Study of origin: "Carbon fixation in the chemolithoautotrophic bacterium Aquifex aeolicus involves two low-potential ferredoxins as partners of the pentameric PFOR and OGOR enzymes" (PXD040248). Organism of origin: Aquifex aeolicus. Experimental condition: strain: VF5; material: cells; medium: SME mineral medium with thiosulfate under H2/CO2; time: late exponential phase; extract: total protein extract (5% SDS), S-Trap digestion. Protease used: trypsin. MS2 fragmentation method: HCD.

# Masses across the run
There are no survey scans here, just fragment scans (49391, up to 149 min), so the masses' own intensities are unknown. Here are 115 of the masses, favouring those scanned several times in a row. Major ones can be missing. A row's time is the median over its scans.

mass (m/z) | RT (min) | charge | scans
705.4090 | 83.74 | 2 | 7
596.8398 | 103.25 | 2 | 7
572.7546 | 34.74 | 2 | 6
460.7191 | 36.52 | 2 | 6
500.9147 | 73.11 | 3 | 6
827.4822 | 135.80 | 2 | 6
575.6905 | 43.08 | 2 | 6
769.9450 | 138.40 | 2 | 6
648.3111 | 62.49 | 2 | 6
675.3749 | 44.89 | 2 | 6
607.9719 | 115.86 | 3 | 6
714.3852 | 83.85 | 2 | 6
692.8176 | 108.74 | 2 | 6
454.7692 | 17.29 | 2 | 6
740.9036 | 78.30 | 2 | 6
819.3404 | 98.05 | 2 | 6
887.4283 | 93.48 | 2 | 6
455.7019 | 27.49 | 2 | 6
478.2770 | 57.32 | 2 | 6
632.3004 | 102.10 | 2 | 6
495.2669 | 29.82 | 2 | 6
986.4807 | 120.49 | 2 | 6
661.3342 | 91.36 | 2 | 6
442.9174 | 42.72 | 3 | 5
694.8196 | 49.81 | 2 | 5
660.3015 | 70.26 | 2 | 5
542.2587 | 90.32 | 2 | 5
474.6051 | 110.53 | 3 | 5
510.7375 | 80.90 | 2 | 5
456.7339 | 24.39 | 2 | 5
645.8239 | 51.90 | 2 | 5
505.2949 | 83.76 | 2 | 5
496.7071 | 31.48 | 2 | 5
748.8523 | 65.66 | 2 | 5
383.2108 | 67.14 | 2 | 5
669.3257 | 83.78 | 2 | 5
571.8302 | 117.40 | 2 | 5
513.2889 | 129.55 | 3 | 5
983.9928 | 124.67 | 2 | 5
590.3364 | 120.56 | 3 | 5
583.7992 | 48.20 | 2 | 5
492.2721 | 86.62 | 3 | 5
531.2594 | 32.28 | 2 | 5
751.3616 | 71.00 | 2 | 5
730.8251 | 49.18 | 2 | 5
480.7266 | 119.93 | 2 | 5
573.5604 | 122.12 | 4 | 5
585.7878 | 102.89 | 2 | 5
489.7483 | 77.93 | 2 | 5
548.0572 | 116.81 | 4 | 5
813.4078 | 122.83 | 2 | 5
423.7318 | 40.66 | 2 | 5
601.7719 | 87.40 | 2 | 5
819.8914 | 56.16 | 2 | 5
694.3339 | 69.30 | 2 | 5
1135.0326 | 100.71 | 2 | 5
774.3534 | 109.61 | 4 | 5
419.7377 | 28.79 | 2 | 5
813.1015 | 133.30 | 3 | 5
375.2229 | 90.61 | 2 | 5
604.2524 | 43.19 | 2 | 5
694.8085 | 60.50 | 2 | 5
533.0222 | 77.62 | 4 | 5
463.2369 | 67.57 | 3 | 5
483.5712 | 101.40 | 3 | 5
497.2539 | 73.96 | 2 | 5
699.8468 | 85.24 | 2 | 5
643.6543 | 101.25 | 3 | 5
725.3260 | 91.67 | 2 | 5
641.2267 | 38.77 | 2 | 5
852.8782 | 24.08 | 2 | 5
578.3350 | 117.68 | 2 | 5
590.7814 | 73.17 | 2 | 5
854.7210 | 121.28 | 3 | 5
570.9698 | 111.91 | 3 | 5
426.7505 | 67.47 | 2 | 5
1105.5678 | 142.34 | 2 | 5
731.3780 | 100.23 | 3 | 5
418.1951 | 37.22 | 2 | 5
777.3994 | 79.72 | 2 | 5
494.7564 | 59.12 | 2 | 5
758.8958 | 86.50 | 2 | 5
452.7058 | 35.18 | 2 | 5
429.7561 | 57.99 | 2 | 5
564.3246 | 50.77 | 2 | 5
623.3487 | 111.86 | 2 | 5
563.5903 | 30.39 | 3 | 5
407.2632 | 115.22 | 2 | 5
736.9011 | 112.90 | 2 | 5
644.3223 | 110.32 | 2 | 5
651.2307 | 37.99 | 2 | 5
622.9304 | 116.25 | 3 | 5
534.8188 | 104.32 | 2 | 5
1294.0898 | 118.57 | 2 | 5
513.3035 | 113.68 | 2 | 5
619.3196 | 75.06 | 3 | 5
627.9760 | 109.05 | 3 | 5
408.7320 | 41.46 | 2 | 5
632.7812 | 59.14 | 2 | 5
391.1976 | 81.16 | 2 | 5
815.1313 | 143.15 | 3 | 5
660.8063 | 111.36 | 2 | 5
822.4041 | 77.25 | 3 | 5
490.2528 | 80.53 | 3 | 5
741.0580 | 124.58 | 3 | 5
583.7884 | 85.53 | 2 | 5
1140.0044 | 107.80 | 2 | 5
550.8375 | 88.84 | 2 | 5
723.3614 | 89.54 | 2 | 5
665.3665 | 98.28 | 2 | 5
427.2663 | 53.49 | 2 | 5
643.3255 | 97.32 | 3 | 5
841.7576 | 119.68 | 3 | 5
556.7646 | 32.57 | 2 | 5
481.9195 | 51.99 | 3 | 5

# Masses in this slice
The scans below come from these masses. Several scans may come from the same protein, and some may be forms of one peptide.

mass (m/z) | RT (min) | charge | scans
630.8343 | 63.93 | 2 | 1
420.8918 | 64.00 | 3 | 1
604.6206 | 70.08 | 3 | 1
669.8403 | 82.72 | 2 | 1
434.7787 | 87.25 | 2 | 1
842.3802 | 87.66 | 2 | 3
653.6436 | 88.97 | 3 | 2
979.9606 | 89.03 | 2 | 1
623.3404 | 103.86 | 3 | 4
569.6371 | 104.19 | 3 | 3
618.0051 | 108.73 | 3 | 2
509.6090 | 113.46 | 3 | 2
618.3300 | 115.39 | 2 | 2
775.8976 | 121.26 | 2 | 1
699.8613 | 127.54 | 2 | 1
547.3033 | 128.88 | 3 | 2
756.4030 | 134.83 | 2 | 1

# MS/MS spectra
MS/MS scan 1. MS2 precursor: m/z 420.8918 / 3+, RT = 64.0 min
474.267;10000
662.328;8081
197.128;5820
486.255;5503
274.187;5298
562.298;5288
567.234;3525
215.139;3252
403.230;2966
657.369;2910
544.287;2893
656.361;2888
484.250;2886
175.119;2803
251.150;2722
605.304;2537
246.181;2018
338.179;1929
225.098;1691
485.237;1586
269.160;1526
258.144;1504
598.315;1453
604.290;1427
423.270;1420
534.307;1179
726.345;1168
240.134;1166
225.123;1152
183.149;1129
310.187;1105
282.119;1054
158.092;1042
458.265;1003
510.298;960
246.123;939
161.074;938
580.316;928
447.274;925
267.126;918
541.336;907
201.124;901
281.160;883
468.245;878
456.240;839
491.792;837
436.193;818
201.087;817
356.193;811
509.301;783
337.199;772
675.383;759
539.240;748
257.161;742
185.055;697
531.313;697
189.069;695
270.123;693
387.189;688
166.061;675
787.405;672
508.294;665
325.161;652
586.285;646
Peptide matches:
#1 KEEVIGMAEVR [0.99]
Protein: Translation initiation factor IF-2 (infB, O67825)
Peak assignments: y1-17 = 158.092, int(GM-28) = 161.074, y1 = 175.119, int(GM) = 189.069, int(AE) = 201.087, b2-18 = 240.134, y2-17 = 257.161, b2 = 258.144, y2 = 274.187, b3 = 387.189, y3 = 403.230, b4-18 = 468.245, y4 = 474.267, b9-18^2 = 485.237, b4 = 486.255, y5 = 605.304, b6 = 656.361, y6 = 662.328, b7 = 787.405

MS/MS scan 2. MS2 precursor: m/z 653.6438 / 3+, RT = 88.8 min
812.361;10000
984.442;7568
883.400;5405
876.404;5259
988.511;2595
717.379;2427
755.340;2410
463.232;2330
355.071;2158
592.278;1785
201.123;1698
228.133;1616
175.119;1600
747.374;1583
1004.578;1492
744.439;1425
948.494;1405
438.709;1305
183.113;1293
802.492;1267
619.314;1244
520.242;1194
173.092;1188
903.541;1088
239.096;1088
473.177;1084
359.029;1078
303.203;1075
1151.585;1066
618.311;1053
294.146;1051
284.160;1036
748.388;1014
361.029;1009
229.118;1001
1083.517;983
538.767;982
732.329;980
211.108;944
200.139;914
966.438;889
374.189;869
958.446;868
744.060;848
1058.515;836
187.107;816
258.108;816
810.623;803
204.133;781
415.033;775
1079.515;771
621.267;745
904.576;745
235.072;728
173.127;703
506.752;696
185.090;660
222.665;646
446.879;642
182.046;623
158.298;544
Peptide matches:
#1 FKEDVQEVTAGYEC(cam)GVK [0.99]
Protein: Translation initiation factor IF-2 (infB, O67825)
Peak assignments: int(TA) = 173.092, int(VT-28) = 173.127, int(VT-18) = 183.113, int(VQ-28) = 200.139, int(VT) = 201.123, int(EV-18) = 211.108, int(VQ) = 228.133, int(EV) = 229.118, int(QE) = 258.108, y3 = 303.203, b6^2 = 374.189, b7^2 = 438.709, y4 = 463.232, b4 = 520.242, b9^2 = 538.767, y5 = 592.278, b5 = 619.314, b6 = 747.374, y6 = 755.340, y7 = 812.361, b7 = 876.404, y8 = 883.400, b8-17 = 958.446, y9-18 = 966.438, y9 = 984.442, b9-18 = 1058.515, y10 = 1083.517

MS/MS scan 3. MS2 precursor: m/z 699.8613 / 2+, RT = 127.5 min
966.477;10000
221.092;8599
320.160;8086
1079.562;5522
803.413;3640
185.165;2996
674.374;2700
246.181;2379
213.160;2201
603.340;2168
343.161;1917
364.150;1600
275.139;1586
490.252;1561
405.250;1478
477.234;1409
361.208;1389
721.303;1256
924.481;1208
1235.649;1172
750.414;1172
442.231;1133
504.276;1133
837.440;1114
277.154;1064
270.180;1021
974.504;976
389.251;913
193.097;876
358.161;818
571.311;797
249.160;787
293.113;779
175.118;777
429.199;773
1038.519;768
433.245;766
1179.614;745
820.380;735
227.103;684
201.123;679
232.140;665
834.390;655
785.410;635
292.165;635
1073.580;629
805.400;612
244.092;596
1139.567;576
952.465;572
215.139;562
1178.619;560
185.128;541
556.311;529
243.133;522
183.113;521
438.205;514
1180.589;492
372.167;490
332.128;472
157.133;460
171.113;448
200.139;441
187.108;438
Peptide matches:
#1 YGVIYEAIEDVK [0.99]
Protein: Translation initiation factor IF-2 (infB, O67825)
Peak assignments: int(AI-28) = 157.133, int(AI) = 185.128, int(VI-28) = 185.165, a2 = 193.097, int(VI) = 213.160, int(IE-28) = 215.139, b2 = 221.092, int(IE) = 243.133, y2 = 246.181, int(IY-28) = 249.160, int(GVI) = 270.180, int(IY) = 277.154, a3 = 292.165, int(YE) = 293.113, b3 = 320.160, int(IED) = 358.161, y3 = 361.208, int(YEA) = 364.150, a4 = 405.250, int(AIED) = 429.199, b4 = 433.245, int(IYEA) = 477.234, y4 = 490.252, y5 = 603.340, y6 = 674.374, y7-18 = 785.410, y7 = 803.413, y8 = 966.477, b9 = 1038.519, y9 = 1079.562, y10 = 1178.619, y10 M+1 = 1179.614, y11 = 1235.649

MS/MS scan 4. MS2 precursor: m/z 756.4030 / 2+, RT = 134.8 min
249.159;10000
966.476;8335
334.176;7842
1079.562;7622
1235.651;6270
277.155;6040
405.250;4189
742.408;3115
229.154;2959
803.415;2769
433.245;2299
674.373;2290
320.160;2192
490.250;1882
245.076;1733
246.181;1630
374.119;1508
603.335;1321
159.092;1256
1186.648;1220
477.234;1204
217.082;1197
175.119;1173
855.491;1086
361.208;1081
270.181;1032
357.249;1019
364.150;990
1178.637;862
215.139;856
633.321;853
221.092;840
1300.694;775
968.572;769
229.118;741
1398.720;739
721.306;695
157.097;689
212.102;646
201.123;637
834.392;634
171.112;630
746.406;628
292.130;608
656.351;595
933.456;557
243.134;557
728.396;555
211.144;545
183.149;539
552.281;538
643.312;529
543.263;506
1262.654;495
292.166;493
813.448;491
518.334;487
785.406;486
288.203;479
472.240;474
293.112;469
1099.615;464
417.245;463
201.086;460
Compared with scan 3, this peptide measures about 113.08 Da heavier. Shared peaks include that scan's y4, y5, y6, y7, y8, y9, y10 and y11. Shifted by that mass: that scan's b2 to 334.176 (b3 here), b3 to 433.245 (b4 here).
Peptide matches:
#1 LYGVIYEAIEDVK [0.99]
Protein: Translation initiation factor IF-2 (infB, O67825)
Peak assignments: int(GV) = 157.097, int(EA) = 201.086, int(IE-28) = 215.139, int(ED-28) = 217.082, int(YG) = 221.092, y2-17 = 229.154, int(IE) = 243.134, int(ED) = 245.076, y2 = 246.181, a2 = 249.159, int(GVI) = 270.181, b2 = 277.155, int(YE) = 293.112, int(YGV) = 320.160, b3 = 334.176, y3 = 361.208, int(YEA) = 364.150, a4 = 405.250, b4 = 433.245, y4-18 = 472.240, int(IYEA) = 477.234, y4 = 490.250, y5 = 603.335, y6 = 674.373, y7-18 = 785.406, y7 = 803.415, y8 = 966.476, y9 = 1079.562, y10 = 1178.637, y11 = 1235.651, y12 = 1398.720
Likely co-fragmented peptide: IPNSMLIPLDELR, charge 2, m/z 755.92; its peaks: y1 = 175.119, b2 = 211.144, y2 = 288.203, y3 = 417.245, b5 = 543.263, y6 = 742.408, y7 = 855.491, y8 = 968.572, y9 = 1099.615, y10 = 1186.648, y11 = 1300.694

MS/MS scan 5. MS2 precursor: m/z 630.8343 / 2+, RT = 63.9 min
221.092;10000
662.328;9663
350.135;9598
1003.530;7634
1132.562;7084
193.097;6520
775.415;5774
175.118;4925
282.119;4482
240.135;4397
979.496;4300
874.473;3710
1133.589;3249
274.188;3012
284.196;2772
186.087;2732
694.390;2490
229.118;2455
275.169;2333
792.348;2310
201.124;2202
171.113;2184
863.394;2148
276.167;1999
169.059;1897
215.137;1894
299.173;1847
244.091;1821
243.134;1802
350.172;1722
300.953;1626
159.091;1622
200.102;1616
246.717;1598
Same neutral mass as scan 1, at another charge and at about the same time. The peaks in common include that scan's y1, y2 and y6.
Peptide matches:
#1 KEEVIGMAEVR [0.99]
Protein: Translation initiation factor IF-2 (infB, O67825)
Peak assignments: y1 = 175.118, b2-18 = 240.135, y2 = 274.188, y6 = 662.328, y7 = 775.415, y8 = 874.473, y9 = 1003.530, y10 = 1132.562

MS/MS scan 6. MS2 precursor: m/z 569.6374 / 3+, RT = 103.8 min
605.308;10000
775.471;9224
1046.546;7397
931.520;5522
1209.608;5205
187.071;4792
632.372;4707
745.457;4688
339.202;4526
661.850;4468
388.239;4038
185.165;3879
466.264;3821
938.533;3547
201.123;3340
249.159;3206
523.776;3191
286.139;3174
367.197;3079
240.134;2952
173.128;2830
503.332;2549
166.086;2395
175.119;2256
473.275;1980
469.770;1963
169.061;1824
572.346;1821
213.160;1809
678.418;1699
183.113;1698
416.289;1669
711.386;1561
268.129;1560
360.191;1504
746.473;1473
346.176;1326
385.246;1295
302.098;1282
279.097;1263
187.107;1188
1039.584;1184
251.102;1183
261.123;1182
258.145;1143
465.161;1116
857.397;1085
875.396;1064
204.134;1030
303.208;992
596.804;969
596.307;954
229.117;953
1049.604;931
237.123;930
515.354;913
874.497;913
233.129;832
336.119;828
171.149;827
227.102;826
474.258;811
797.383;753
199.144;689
Peptide matches:
#1 EGVVIYDGEIESLKR [0.99]
Protein: Translation initiation factor IF-2 (infB, O67825)
Peak assignments: b2-18 = 169.061, int(VV-28) = 171.149, int(SL-28) = 173.128, y1 = 175.119, int(SL-18) = 183.113, int(VI-28) = 185.165, b2 = 187.071, int(VV) = 199.144, int(SL) = 201.123, int(VI) = 213.160, int(YD-28) = 251.102, a3 = 258.145, b3-18 = 268.129, int(YD) = 279.097, b3 = 286.139, int(DGE) = 302.098, int(YDG) = 336.119, b4-18 = 367.197, int(YDGE) = 465.161, y8^2 = 466.264, y4 = 503.332, y9^2 = 523.776, y10-18^2 = 596.307, y10-18^2 M+1 = 596.804, y10^2 = 605.308, y5 = 632.372, y11^2 = 661.850, y12^2 = 711.386, y6 = 745.457, y7 = 874.497, y8 = 931.520, y9 = 1046.546, y10 = 1209.608

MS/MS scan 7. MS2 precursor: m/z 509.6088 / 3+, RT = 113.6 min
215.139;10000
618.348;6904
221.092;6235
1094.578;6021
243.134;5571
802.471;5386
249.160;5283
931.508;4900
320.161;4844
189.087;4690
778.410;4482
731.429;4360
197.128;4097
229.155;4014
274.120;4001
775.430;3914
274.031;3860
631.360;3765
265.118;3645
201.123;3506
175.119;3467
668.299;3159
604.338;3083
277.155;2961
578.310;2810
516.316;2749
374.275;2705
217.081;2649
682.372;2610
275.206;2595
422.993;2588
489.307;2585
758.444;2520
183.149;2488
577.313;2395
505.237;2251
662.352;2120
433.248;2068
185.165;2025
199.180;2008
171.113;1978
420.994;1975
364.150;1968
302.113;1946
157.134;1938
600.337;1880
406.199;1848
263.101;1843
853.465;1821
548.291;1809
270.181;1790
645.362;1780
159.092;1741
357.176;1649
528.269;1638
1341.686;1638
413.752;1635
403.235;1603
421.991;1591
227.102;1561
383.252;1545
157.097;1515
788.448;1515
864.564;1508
Compared with scan 3, this peptide measures about 128.10 Da heavier. Shared peaks include that scan's b2, b3 and b4. Moved by the same mass: that scan's y2 to 374.275 (y3 here), y3 to 489.307 (y4 here), y4 to 618.348 (y5 here), y5 to 731.429 (y6 here), y6 to 802.471 (y7 here).
Peptide matches:
#1 YGVIYEAIEDVKK [0.99]
Protein: Translation initiation factor IF-2 (infB, O67825)
Peak assignments: b2 = 221.092, int(GVI) = 270.181, y2 = 275.206, b3 = 320.161, int(YEA) = 364.150, y3 = 374.275, int(IYE) = 406.199, b4 = 433.248, y4 = 489.307, y5-18 = 600.337, y10^2 = 604.338, y5 = 618.348, y11-17^2 = 645.362, y12^2 = 682.372, y6 = 731.429, y7 = 802.471, y8 = 931.508, y9 = 1094.578

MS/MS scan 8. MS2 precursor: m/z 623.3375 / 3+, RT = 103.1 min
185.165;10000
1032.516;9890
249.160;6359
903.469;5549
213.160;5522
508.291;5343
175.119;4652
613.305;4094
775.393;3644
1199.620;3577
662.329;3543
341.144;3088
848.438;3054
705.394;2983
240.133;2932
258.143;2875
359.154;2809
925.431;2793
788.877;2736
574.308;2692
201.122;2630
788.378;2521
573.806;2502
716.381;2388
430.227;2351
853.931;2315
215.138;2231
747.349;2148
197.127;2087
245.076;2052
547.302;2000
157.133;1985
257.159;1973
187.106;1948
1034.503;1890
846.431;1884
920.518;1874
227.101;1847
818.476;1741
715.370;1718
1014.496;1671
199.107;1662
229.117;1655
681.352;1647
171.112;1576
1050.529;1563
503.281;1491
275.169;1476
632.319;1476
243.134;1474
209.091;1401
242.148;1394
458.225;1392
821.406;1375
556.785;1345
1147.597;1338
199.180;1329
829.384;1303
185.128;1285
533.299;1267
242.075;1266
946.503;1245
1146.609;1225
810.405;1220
Peptide matches:
#1 IIHGAVGGITENDIM(ox)LAK [0.60]
#2 another sequence or form [0.40]
Protein: Translation initiation factor IF-2 (infB, O67825), if the peptide is right
Peak assignments: a2 = 199.180, y2-17 = 201.122, b8 = 705.394, y14-18^2 = 715.370, b9 = 818.476, y16^2 = 821.406, y9-18 = 1032.516, y9 = 1050.529

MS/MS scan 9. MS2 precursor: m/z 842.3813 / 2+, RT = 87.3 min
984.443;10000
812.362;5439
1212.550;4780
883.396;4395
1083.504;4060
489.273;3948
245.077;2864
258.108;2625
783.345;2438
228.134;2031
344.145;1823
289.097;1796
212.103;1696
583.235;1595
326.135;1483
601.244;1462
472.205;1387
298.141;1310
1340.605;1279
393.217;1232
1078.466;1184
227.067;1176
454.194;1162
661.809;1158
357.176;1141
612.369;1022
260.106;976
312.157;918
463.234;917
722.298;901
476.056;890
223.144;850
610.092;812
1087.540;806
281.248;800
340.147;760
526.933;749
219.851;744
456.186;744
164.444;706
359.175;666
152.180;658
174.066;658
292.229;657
Relative to scan 2, this peptide measures about 275.16 Da lighter. The peaks in common include scan 2's y4, y7, y8, y9 and y10. Shifted by that mass: scan 2's b4 to 245.077 (b2 here), b5 to 344.145 (b3 here), b6 to 472.205 (b4 here), b7 to 601.244 (b5 here).
Peptide matches:
#1 EDVQEVTAGYEC(cam)GVK [0.99]
Protein: Translation initiation factor IF-2 (infB, O67825)
Peak assignments: b2-18 = 227.067, int(VQ) = 228.134, b2 = 245.077, int(QE) = 258.108, b3-18 = 326.135, b3 = 344.145, int(VQE) = 357.176, b4-18 = 454.194, y4 = 463.234, b4 = 472.205, b5-18 = 583.235, b5 = 601.244, y12-18^2 = 661.809, b7-18 = 783.345, y7 = 812.362, y8 = 883.396, y9 = 984.443, y10 = 1083.504, y11 = 1212.550, y12 = 1340.605

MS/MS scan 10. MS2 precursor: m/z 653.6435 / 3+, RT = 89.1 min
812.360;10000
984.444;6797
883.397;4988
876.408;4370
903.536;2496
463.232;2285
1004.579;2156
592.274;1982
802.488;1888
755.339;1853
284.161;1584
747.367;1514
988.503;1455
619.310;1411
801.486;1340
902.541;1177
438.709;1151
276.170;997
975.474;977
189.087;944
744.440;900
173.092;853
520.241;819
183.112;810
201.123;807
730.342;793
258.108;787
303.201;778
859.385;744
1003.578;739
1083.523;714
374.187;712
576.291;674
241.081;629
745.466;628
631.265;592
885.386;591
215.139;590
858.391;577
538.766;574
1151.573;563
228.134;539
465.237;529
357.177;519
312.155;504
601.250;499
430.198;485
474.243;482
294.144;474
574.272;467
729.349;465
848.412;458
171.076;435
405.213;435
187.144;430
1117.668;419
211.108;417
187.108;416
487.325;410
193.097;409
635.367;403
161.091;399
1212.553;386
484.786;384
The same precursor as scan 2 and at about the same time. Recurring here: that scan's b9^2, y3, y4, y5, y6, y7, y8 and y9.
Peptide matches:
#1 FKEDVQEVTAGYEC(cam)GVK [0.99]
Protein: Translation initiation factor IF-2 (infB, O67825)
Peak assignments: int(TA) = 173.092, int(VT-18) = 183.112, int(VT) = 201.123, int(VQ) = 228.134, int(QE) = 258.108, b2 = 276.170, y3 = 303.201, int(VQE) = 357.177, b6^2 = 374.187, b3 = 405.213, b7-17^2 = 430.198, b7^2 = 438.709, y4 = 463.232, b4 = 520.241, b9^2 = 538.766, y5 = 592.274, b5 = 619.310, b6-18 = 729.349, b6-17 = 730.342, b6 = 747.367, y6 = 755.339, y7 = 812.360, a7 = 848.412, b7-18 = 858.391, b7-17 = 859.385, b7 = 876.408, y8 = 883.397, b8 = 975.474, y9 = 984.444, y11 = 1212.553

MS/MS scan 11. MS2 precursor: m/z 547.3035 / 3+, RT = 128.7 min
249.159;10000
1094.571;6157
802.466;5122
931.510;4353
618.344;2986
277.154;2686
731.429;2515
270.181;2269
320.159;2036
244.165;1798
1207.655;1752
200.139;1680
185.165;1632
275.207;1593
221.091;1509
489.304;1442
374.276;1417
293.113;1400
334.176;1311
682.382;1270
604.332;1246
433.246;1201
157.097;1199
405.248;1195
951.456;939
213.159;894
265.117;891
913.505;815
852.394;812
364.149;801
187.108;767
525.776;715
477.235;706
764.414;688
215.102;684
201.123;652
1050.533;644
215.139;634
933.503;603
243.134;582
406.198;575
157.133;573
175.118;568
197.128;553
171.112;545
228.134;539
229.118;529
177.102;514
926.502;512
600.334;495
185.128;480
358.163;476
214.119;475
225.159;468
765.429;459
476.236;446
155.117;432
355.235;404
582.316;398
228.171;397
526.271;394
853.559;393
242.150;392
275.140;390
Compared with scan 7, this peptide measures about 113.08 Da heavier. Shared peaks include scan 7's y4, y5, y6, y7, y8, y9, y10^2 and y12^2. Shifted by that mass: scan 7's b2 to 334.176 (b3 here), b3 to 433.246 (b4 here).
Peptide matches:
#1 LYGVIYEAIEDVKK [0.99]
Protein: Translation initiation factor IF-2 (infB, O67825)
Peak assignments: int(GV) = 157.097, int(AI-28) = 157.133, int(AI) = 185.128, int(VI-28) = 185.165, int(DV-28) = 187.108, int(VI) = 213.159, int(DV) = 215.102, int(IE-28) = 215.139, int(YG) = 221.091, int(VK) = 228.171, int(IE) = 243.134, a2 = 249.159, int(YE-28) = 265.117, int(GVI) = 270.181, y2 = 275.207, b2 = 277.154, int(YE) = 293.113, int(YGV) = 320.159, b3 = 334.176, int(IED) = 358.163, int(YEA) = 364.149, y3 = 374.276, a4 = 405.248, int(IYE) = 406.198, b4 = 433.246, int(IYEA) = 477.235, y4 = 489.304, y5-18 = 600.334, y10^2 = 604.332, y5 = 618.344, y12^2 = 682.382, y6 = 731.429, y7 = 802.466, y8-18 = 913.505, y8 = 931.510, y9 = 1094.571, y10 = 1207.655

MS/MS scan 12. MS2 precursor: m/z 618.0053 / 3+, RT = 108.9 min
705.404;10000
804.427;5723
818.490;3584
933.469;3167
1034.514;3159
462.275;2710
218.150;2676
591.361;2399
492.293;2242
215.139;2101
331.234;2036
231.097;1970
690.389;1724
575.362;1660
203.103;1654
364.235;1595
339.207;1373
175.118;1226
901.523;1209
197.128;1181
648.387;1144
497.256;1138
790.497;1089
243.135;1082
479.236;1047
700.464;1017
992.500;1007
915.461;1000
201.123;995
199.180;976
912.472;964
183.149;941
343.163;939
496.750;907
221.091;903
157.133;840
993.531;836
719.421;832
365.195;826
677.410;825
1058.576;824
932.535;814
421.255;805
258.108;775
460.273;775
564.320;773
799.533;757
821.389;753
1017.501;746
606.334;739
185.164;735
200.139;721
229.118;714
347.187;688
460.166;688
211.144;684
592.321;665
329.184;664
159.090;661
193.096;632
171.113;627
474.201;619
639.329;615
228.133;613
Peptide matches:
#1 IIHGAVGGITENDIMLAK [0.99]
Protein: Translation initiation factor IF-2 (infB, O67825)
Peak assignments: int(AV) = 171.113, int(IT-18) = 197.128, a2 = 199.180, y2-18 = 200.139, y2-17 = 201.123, int(TE-28) = 203.103, int(IT) = 215.139, y2 = 218.150, int(GAV) = 228.133, int(DI) = 229.118, int(TE) = 231.097, int(GGIT) = 329.184, y3 = 331.234, int(NDI) = 343.163, b3 = 364.235, int(HGAV) = 365.195, b4 = 421.255, int(TEND) = 460.166, b10^2 = 460.273, y4 = 462.275, int(NDIM) = 474.201, b5 = 492.293, y5 = 575.362, b6 = 591.361, b13^2 = 639.329, b7 = 648.387, a8 = 677.410, y6 = 690.389, b8 = 705.404, a9 = 790.497, y7 = 804.427, b9 = 818.490, b10-18 = 901.523, y8-18 = 915.461, y8 = 933.469, y9-17 = 1017.501, y9 = 1034.514

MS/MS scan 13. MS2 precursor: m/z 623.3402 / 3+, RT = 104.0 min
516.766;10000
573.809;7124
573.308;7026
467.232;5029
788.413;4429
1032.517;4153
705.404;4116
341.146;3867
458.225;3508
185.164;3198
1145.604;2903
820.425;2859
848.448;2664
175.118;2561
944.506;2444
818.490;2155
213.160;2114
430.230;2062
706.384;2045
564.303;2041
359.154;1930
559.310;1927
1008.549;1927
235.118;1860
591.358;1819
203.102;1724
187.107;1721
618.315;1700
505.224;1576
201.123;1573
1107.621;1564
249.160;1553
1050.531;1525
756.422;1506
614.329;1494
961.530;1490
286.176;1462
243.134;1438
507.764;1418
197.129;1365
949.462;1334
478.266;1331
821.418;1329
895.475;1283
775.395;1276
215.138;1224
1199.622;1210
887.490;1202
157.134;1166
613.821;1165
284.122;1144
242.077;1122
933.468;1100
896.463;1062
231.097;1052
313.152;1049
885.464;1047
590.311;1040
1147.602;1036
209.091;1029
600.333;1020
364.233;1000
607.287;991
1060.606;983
Relative to scan 12, the neutral mass is about 16.00 Da heavier. The peaks in common include scan 12's b3, b6, b8 and b9. Moved by the same mass: that scan's y6 to 706.384, y7 to 820.425, y8 to 949.462, y9 to 1050.531.
Peptide matches:
#1 IIHGAVGGITENDIM(ox)LAK [0.90]
Protein: Translation initiation factor IF-2 (infB, O67825)
Peak assignments: y2-17 = 201.123, b3 = 364.233, int(ITEN) = 458.225, y4 = 478.266, b12-17^2 = 573.308, b12-17^2 M+1 = 573.809, b6 = 591.358, b8 = 705.404, y6 = 706.384, y7-64 = 756.422, b9 = 818.490, y7 = 820.425, y16^2 = 821.418, y8-64 = 885.464, y8 = 949.462, y9-18 = 1032.517, y9 = 1050.531, b12-17 = 1145.604

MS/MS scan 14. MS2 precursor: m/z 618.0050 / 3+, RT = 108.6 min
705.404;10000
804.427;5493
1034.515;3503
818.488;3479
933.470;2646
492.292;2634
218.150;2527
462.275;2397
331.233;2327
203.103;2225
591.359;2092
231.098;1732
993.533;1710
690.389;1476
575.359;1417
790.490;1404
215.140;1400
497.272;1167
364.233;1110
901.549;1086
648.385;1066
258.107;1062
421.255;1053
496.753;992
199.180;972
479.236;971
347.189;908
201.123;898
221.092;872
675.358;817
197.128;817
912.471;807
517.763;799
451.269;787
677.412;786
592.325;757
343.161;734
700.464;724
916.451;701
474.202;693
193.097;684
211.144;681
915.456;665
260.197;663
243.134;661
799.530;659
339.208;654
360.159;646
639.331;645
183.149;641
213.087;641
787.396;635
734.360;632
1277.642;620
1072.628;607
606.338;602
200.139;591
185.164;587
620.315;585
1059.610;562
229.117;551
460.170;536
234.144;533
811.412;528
The same precursor as scan 12 and at about the same time. The peaks in common include that scan's y2, y3, y4, y5, y6, y7, y8 and y9.
Peptide matches:
#1 IIHGAVGGITENDIMLAK [0.99]
Protein: Translation initiation factor IF-2 (infB, O67825)
Peak assignments: int(IT-18) = 197.128, a2 = 199.180, y2-18 = 200.139, y2-17 = 201.123, int(TE-28) = 203.103, int(TE-18) = 213.087, int(IT) = 215.140, y2 = 218.150, int(DI) = 229.117, int(TE) = 231.098, y3 = 331.233, int(NDI) = 343.161, int(DIM) = 360.159, b3 = 364.233, b4 = 421.255, b10-18^2 = 451.269, int(TEND) = 460.170, y4 = 462.275, int(NDIM) = 474.202, b5 = 492.292, y9^2 = 517.763, y5 = 575.359, b6 = 591.359, b13^2 = 639.331, b7 = 648.385, a8 = 677.412, y6 = 690.389, b8 = 705.404, y7-17 = 787.396, a9 = 790.490, y7 = 804.427, b9 = 818.488, y8-18 = 915.456, y8-17 = 916.451, y8 = 933.470, y9 = 1034.515, b13 = 1277.642

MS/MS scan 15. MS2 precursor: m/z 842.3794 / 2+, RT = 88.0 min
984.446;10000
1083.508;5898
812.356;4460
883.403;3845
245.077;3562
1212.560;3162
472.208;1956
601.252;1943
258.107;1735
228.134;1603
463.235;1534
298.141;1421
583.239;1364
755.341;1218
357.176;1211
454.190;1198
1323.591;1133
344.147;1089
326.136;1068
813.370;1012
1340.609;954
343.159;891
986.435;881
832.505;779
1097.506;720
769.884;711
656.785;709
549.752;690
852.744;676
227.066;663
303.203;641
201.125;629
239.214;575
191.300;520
Same precursor as scan 9. The peaks in common include scan 9's b5, y4, y7, y8, y9, y10, y11 and y12.
Peptide matches:
#1 EDVQEVTAGYEC(cam)GVK [0.99]
Protein: Translation initiation factor IF-2 (infB, O67825)
Peak assignments: int(VT) = 201.125, b2-18 = 227.066, int(VQ) = 228.134, b2 = 245.077, int(QE) = 258.107, y3 = 303.203, b3-18 = 326.136, int(DVQ) = 343.159, b3 = 344.147, int(VQE) = 357.176, b4-18 = 454.190, y4 = 463.235, b4 = 472.208, b5-18 = 583.239, b5 = 601.252, y6 = 755.341, y7 = 812.356, y8 = 883.403, y9 = 984.446, y10 = 1083.508, y11 = 1212.560, y12-17 = 1323.591, y12 = 1340.609

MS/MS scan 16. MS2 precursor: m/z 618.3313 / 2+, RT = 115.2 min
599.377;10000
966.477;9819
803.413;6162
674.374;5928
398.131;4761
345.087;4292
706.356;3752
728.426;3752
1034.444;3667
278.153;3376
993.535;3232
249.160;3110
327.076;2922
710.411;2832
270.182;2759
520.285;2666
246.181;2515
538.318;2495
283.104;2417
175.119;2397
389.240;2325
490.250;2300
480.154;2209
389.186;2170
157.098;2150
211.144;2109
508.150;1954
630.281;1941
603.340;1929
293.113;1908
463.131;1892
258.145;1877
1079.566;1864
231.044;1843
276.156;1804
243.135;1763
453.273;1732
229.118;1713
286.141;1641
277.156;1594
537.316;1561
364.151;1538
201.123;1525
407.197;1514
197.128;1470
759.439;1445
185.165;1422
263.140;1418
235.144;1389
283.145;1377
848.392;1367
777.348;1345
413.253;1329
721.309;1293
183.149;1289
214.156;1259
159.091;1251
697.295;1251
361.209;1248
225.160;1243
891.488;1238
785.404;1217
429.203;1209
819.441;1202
Relative to scan 3, this peptide measures about 163.06 Da lighter. Shared peaks include scan 3's y2, y3, y4, y5, y6, y7, y8 and y9. Moved by the same mass: scan 3's b3 to 157.098 (b2 here), b4 to 270.182 (b3 here).
Peptide matches:
#1 GVIYEAIEDVK [0.99]
Protein: Translation initiation factor IF-2 (infB, O67825)
Peak assignments: b2 = 157.098, y2 = 246.181, b3 = 270.182, y3 = 361.209, int(YEA) = 364.151, y4 = 490.250, y5 = 603.340, y6 = 674.374, y7-18 = 785.404, y7 = 803.413, y8 = 966.477, y9 = 1079.566

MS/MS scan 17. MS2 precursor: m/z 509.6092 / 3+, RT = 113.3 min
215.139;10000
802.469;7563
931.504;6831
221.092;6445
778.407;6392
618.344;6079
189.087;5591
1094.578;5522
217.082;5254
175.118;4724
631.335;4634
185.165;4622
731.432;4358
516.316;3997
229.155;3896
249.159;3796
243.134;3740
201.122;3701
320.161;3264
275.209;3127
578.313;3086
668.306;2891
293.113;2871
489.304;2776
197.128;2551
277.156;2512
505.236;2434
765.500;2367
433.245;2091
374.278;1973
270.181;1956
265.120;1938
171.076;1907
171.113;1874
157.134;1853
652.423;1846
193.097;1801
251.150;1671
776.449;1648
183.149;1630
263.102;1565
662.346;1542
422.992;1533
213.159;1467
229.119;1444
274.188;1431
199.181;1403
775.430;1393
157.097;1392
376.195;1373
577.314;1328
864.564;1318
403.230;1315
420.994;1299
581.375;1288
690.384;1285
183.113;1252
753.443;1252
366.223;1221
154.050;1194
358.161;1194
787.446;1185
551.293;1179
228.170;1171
Same precursor as scan 7 and at about the same time. Shared peaks include that scan's y2, y3, y4, y5, y6, y7, y8 and y9.
Peptide matches:
#1 YGVIYEAIEDVKK [0.99]
Protein: Translation initiation factor IF-2 (infB, O67825)
Peak assignments: a2 = 193.097, b2 = 221.092, int(GVI) = 270.181, y2 = 275.209, b3 = 320.161, int(IED) = 358.161, y6^2 = 366.223, y3 = 374.278, b4 = 433.245, y4 = 489.304, y5 = 618.344, y6 = 731.432, y7 = 802.469, y8 = 931.504, y9 = 1094.578

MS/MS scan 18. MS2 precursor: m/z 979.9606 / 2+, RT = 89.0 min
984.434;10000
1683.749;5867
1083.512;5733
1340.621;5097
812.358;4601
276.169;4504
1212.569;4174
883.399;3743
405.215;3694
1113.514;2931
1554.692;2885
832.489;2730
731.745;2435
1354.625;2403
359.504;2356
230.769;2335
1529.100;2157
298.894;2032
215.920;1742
The same neutral mass as scan 10, in a different charge state and at about the same time. Shared peaks include that scan's b2, b3, y7, y8, y9 and y11.
Peptide matches:
#1 FKEDVQEVTAGYEC(cam)GVK [0.99]
Protein: Translation initiation factor IF-2 (infB, O67825)
Peak assignments: b2 = 276.169, b3 = 405.215, y7 = 812.358, y8 = 883.399, y9 = 984.434, y10 = 1083.512, y11 = 1212.569, y12 = 1340.621, y14 = 1554.692, y15 = 1683.749

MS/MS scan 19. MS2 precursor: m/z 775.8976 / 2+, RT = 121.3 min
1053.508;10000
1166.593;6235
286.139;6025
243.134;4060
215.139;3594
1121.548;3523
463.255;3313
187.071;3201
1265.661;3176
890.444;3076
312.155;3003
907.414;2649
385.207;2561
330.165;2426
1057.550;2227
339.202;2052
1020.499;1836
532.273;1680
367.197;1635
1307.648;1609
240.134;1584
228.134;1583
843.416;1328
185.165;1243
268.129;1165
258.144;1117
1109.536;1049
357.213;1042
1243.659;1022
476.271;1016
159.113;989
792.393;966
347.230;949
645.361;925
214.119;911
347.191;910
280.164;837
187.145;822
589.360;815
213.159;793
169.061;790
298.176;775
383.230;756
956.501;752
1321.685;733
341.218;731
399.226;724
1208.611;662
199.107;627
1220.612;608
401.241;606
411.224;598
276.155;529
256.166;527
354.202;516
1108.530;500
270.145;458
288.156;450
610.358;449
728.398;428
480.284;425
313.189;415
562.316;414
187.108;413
Compared with scan 6, this peptide measures about 156.11 Da lighter. The peaks in common include that scan's b2 and b3. Moved by the same mass: that scan's y4 to 347.230 (y3 here), y5 to 476.271 (y4 here), y6 to 589.360 (y5 here), y9 to 890.444 (y8 here), y10 to 1053.508 (y9 here).
Peptide matches:
#1 EGVVIYDGEIESLK [0.99]
Protein: Translation initiation factor IF-2 (infB, O67825)
Peak assignments: b2-18 = 169.061, int(VI-28) = 185.165, b2 = 187.071, int(VI) = 213.159, int(GVV) = 256.166, a3 = 258.144, b3-18 = 268.129, b3 = 286.139, y3 = 347.230, a4 = 357.213, b4-18 = 367.197, b4 = 385.207, y4 = 476.271, b5-18 = 480.284, y5 = 589.360, y8 = 890.444, y9 = 1053.508, y10 = 1166.593, y11 = 1265.661
Likely co-fragmented peptide: LESVTLDM(ox)LGQAEK, charge 2, m/z 775.39; its peaks: b2 = 243.134, y2 = 276.155, b3 = 330.165, y3 = 347.191, y5 = 532.273, y7 = 792.393, y8 = 907.414, y9 = 1020.499, y10 = 1121.548, y11 = 1220.612, y12 = 1307.648

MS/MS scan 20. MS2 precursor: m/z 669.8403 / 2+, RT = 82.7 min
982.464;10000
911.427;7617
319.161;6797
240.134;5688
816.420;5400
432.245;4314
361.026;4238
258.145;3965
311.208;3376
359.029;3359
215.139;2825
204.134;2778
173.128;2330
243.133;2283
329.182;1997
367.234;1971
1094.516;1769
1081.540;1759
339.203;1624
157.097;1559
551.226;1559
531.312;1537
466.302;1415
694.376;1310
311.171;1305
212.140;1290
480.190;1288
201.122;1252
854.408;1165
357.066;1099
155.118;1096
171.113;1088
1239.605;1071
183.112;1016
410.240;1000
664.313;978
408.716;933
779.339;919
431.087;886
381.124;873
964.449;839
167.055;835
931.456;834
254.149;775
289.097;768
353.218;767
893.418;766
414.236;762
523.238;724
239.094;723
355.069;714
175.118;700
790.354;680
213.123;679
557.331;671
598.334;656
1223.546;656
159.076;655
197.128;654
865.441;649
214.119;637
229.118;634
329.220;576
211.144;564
Peptide matches:
#1 VGTVAGC(cam)YVLN(deam)GK [0.99]
Protein: Translation initiation factor IF-2 (infB, O67825)
Peak assignments: b2 = 157.097, int(GT) = 159.076, int(VA) = 171.113, int(TV-28) = 173.128, int(TV-18) = 183.112, int(TV) = 201.122, y2 = 204.134, int(LN(deam)) = 229.118, b3-18 = 240.134, b3 = 258.145, int(AGC(cam)) = 289.097, y3 = 319.161, int(GTVA) = 329.182, b4-18 = 339.203, int(GC(cam)Y) = 381.124, b5-18 = 410.240, y4-18 = 414.236, y4 = 432.245, int(GC(cam)YV) = 480.190, y5 = 531.312, y6 = 694.376, b8-18 = 790.354, y7 = 854.408, y8 = 911.427, y9 = 982.464, y10 = 1081.540, y12 = 1239.605

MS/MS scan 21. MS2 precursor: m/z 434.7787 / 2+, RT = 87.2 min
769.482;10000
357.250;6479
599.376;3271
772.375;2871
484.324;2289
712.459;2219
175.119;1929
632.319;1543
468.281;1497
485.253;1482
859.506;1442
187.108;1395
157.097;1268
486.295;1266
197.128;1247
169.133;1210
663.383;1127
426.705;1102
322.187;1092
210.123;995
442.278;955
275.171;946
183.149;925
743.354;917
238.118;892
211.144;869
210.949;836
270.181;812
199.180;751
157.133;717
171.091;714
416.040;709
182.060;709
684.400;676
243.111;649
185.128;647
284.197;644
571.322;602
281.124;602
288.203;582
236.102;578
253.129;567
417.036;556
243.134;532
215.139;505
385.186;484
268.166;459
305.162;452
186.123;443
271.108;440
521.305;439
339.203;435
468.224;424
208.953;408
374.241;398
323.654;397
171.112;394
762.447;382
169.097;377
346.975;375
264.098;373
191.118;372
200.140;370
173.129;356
Peptide matches:
#1 VGLLEPIK [0.99]
Protein: Translation initiation factor IF-2 (infB, O67825)
Peak assignments: b2 = 157.097, b3 = 270.181, int(GLL) = 284.197, y3 = 357.250, y4-18 = 468.281, y4 = 486.295, y5 = 599.376, y6 = 712.459, y7 = 769.482

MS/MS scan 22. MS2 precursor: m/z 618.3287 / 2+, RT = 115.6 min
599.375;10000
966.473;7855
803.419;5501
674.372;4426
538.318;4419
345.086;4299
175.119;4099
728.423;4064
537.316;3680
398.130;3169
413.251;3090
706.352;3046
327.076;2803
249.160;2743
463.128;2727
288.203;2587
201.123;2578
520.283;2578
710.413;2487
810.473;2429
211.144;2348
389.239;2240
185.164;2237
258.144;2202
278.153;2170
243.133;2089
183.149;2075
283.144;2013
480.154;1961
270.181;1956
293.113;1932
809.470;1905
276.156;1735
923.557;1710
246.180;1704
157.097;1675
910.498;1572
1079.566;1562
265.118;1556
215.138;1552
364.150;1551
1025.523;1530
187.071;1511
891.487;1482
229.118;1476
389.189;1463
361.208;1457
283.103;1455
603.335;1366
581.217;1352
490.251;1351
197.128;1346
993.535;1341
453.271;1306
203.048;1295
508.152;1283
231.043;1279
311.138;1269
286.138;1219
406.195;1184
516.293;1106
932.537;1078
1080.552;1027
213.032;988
Same precursor as scan 16 and at about the same time. Shared peaks include scan 16's y2, y3, y4, y5, y6, y7, y8 and y9.
Peptide matches:
#1 GVIYEAIEDVK [0.99]
Protein: Translation initiation factor IF-2 (infB, O67825)
Peak assignments: b2 = 157.097, y2 = 246.180, b3 = 270.181, y3 = 361.208, y4 = 490.251, y5 = 603.335, y6 = 674.372, y7 = 803.419, y8 = 966.473, y9 = 1079.566

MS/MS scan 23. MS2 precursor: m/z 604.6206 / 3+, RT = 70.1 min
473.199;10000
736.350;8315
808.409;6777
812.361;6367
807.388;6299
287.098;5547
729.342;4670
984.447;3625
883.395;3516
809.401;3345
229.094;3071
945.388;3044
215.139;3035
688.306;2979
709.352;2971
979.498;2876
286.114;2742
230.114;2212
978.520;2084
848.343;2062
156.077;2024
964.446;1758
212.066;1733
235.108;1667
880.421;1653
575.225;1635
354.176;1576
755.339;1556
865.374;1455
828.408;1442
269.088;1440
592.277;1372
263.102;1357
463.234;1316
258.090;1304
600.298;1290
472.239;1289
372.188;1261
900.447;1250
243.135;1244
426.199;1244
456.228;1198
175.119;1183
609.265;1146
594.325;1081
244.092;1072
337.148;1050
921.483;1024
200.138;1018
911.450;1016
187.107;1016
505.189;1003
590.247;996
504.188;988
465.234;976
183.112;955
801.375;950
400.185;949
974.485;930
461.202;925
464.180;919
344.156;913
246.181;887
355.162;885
Relative to scan 9, the neutral mass is about 128.09 Da heavier. Recurring here: that scan's y4, y7, y8 and y9. Moved by the same mass: that scan's b3 to 472.239 (b4 here), b4 to 600.298 (b5 here), b5 to 729.342 (b6 here).
Peptide matches:
#1 KEDVQEVTAGYEC(cam)GVK [0.99]
Protein: Translation initiation factor IF-2 (infB, O67825)
Peak assignments: int(TAG) = 230.114, y2 = 246.181, b3-18 = 355.162, b8-18^2 = 456.228, y4 = 463.234, b8^2 = 465.234, b4 = 472.239, y5 = 592.277, b5 = 600.298, b6 = 729.342, y6 = 755.339, y7 = 812.361, b7 = 828.408, y8 = 883.395, b8-18 = 911.450, y9 = 984.447

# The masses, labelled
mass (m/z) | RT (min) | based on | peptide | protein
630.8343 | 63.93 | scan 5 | KEEVIGMAEVR | infB
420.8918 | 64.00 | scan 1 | KEEVIGMAEVR | infB
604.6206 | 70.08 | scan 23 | KEDVQEVTAGYEC(cam)GVK | infB
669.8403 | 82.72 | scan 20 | VGTVAGC(cam)YVLN(deam)GK | infB
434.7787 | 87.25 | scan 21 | VGLLEPIK | infB
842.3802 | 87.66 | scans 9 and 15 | EDVQEVTAGYEC(cam)GVK | infB
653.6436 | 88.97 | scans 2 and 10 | FKEDVQEVTAGYEC(cam)GVK | infB
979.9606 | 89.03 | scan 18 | FKEDVQEVTAGYEC(cam)GVK | infB
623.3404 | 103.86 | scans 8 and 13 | IIHGAVGGITENDIM(ox)LAK | infB
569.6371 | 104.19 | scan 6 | EGVVIYDGEIESLKR | infB
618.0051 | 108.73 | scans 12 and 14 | IIHGAVGGITENDIMLAK | infB
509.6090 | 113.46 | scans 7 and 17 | YGVIYEAIEDVKK | infB
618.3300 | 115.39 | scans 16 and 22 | GVIYEAIEDVK | infB
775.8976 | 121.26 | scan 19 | EGVVIYDGEIESLK | infB
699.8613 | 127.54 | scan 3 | YGVIYEAIEDVK | infB
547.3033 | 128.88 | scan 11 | LYGVIYEAIEDVKK | infB
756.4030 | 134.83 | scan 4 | LYGVIYEAIEDVK | infB

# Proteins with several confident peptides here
- Scans 1, 2, 3, 4, 5, 6, 7, 9, 10, 11, 12, 13, 14, 15, 16, 17, 18, 19, 20, 21, 22 and 23: 14 peptides of Translation initiation factor IF-2 (infB, O67825). These scans cover residues 636-653, 683-696, 699-717, 725-737 and 749-780 of its 805 residues. Scan 8 may belong here too.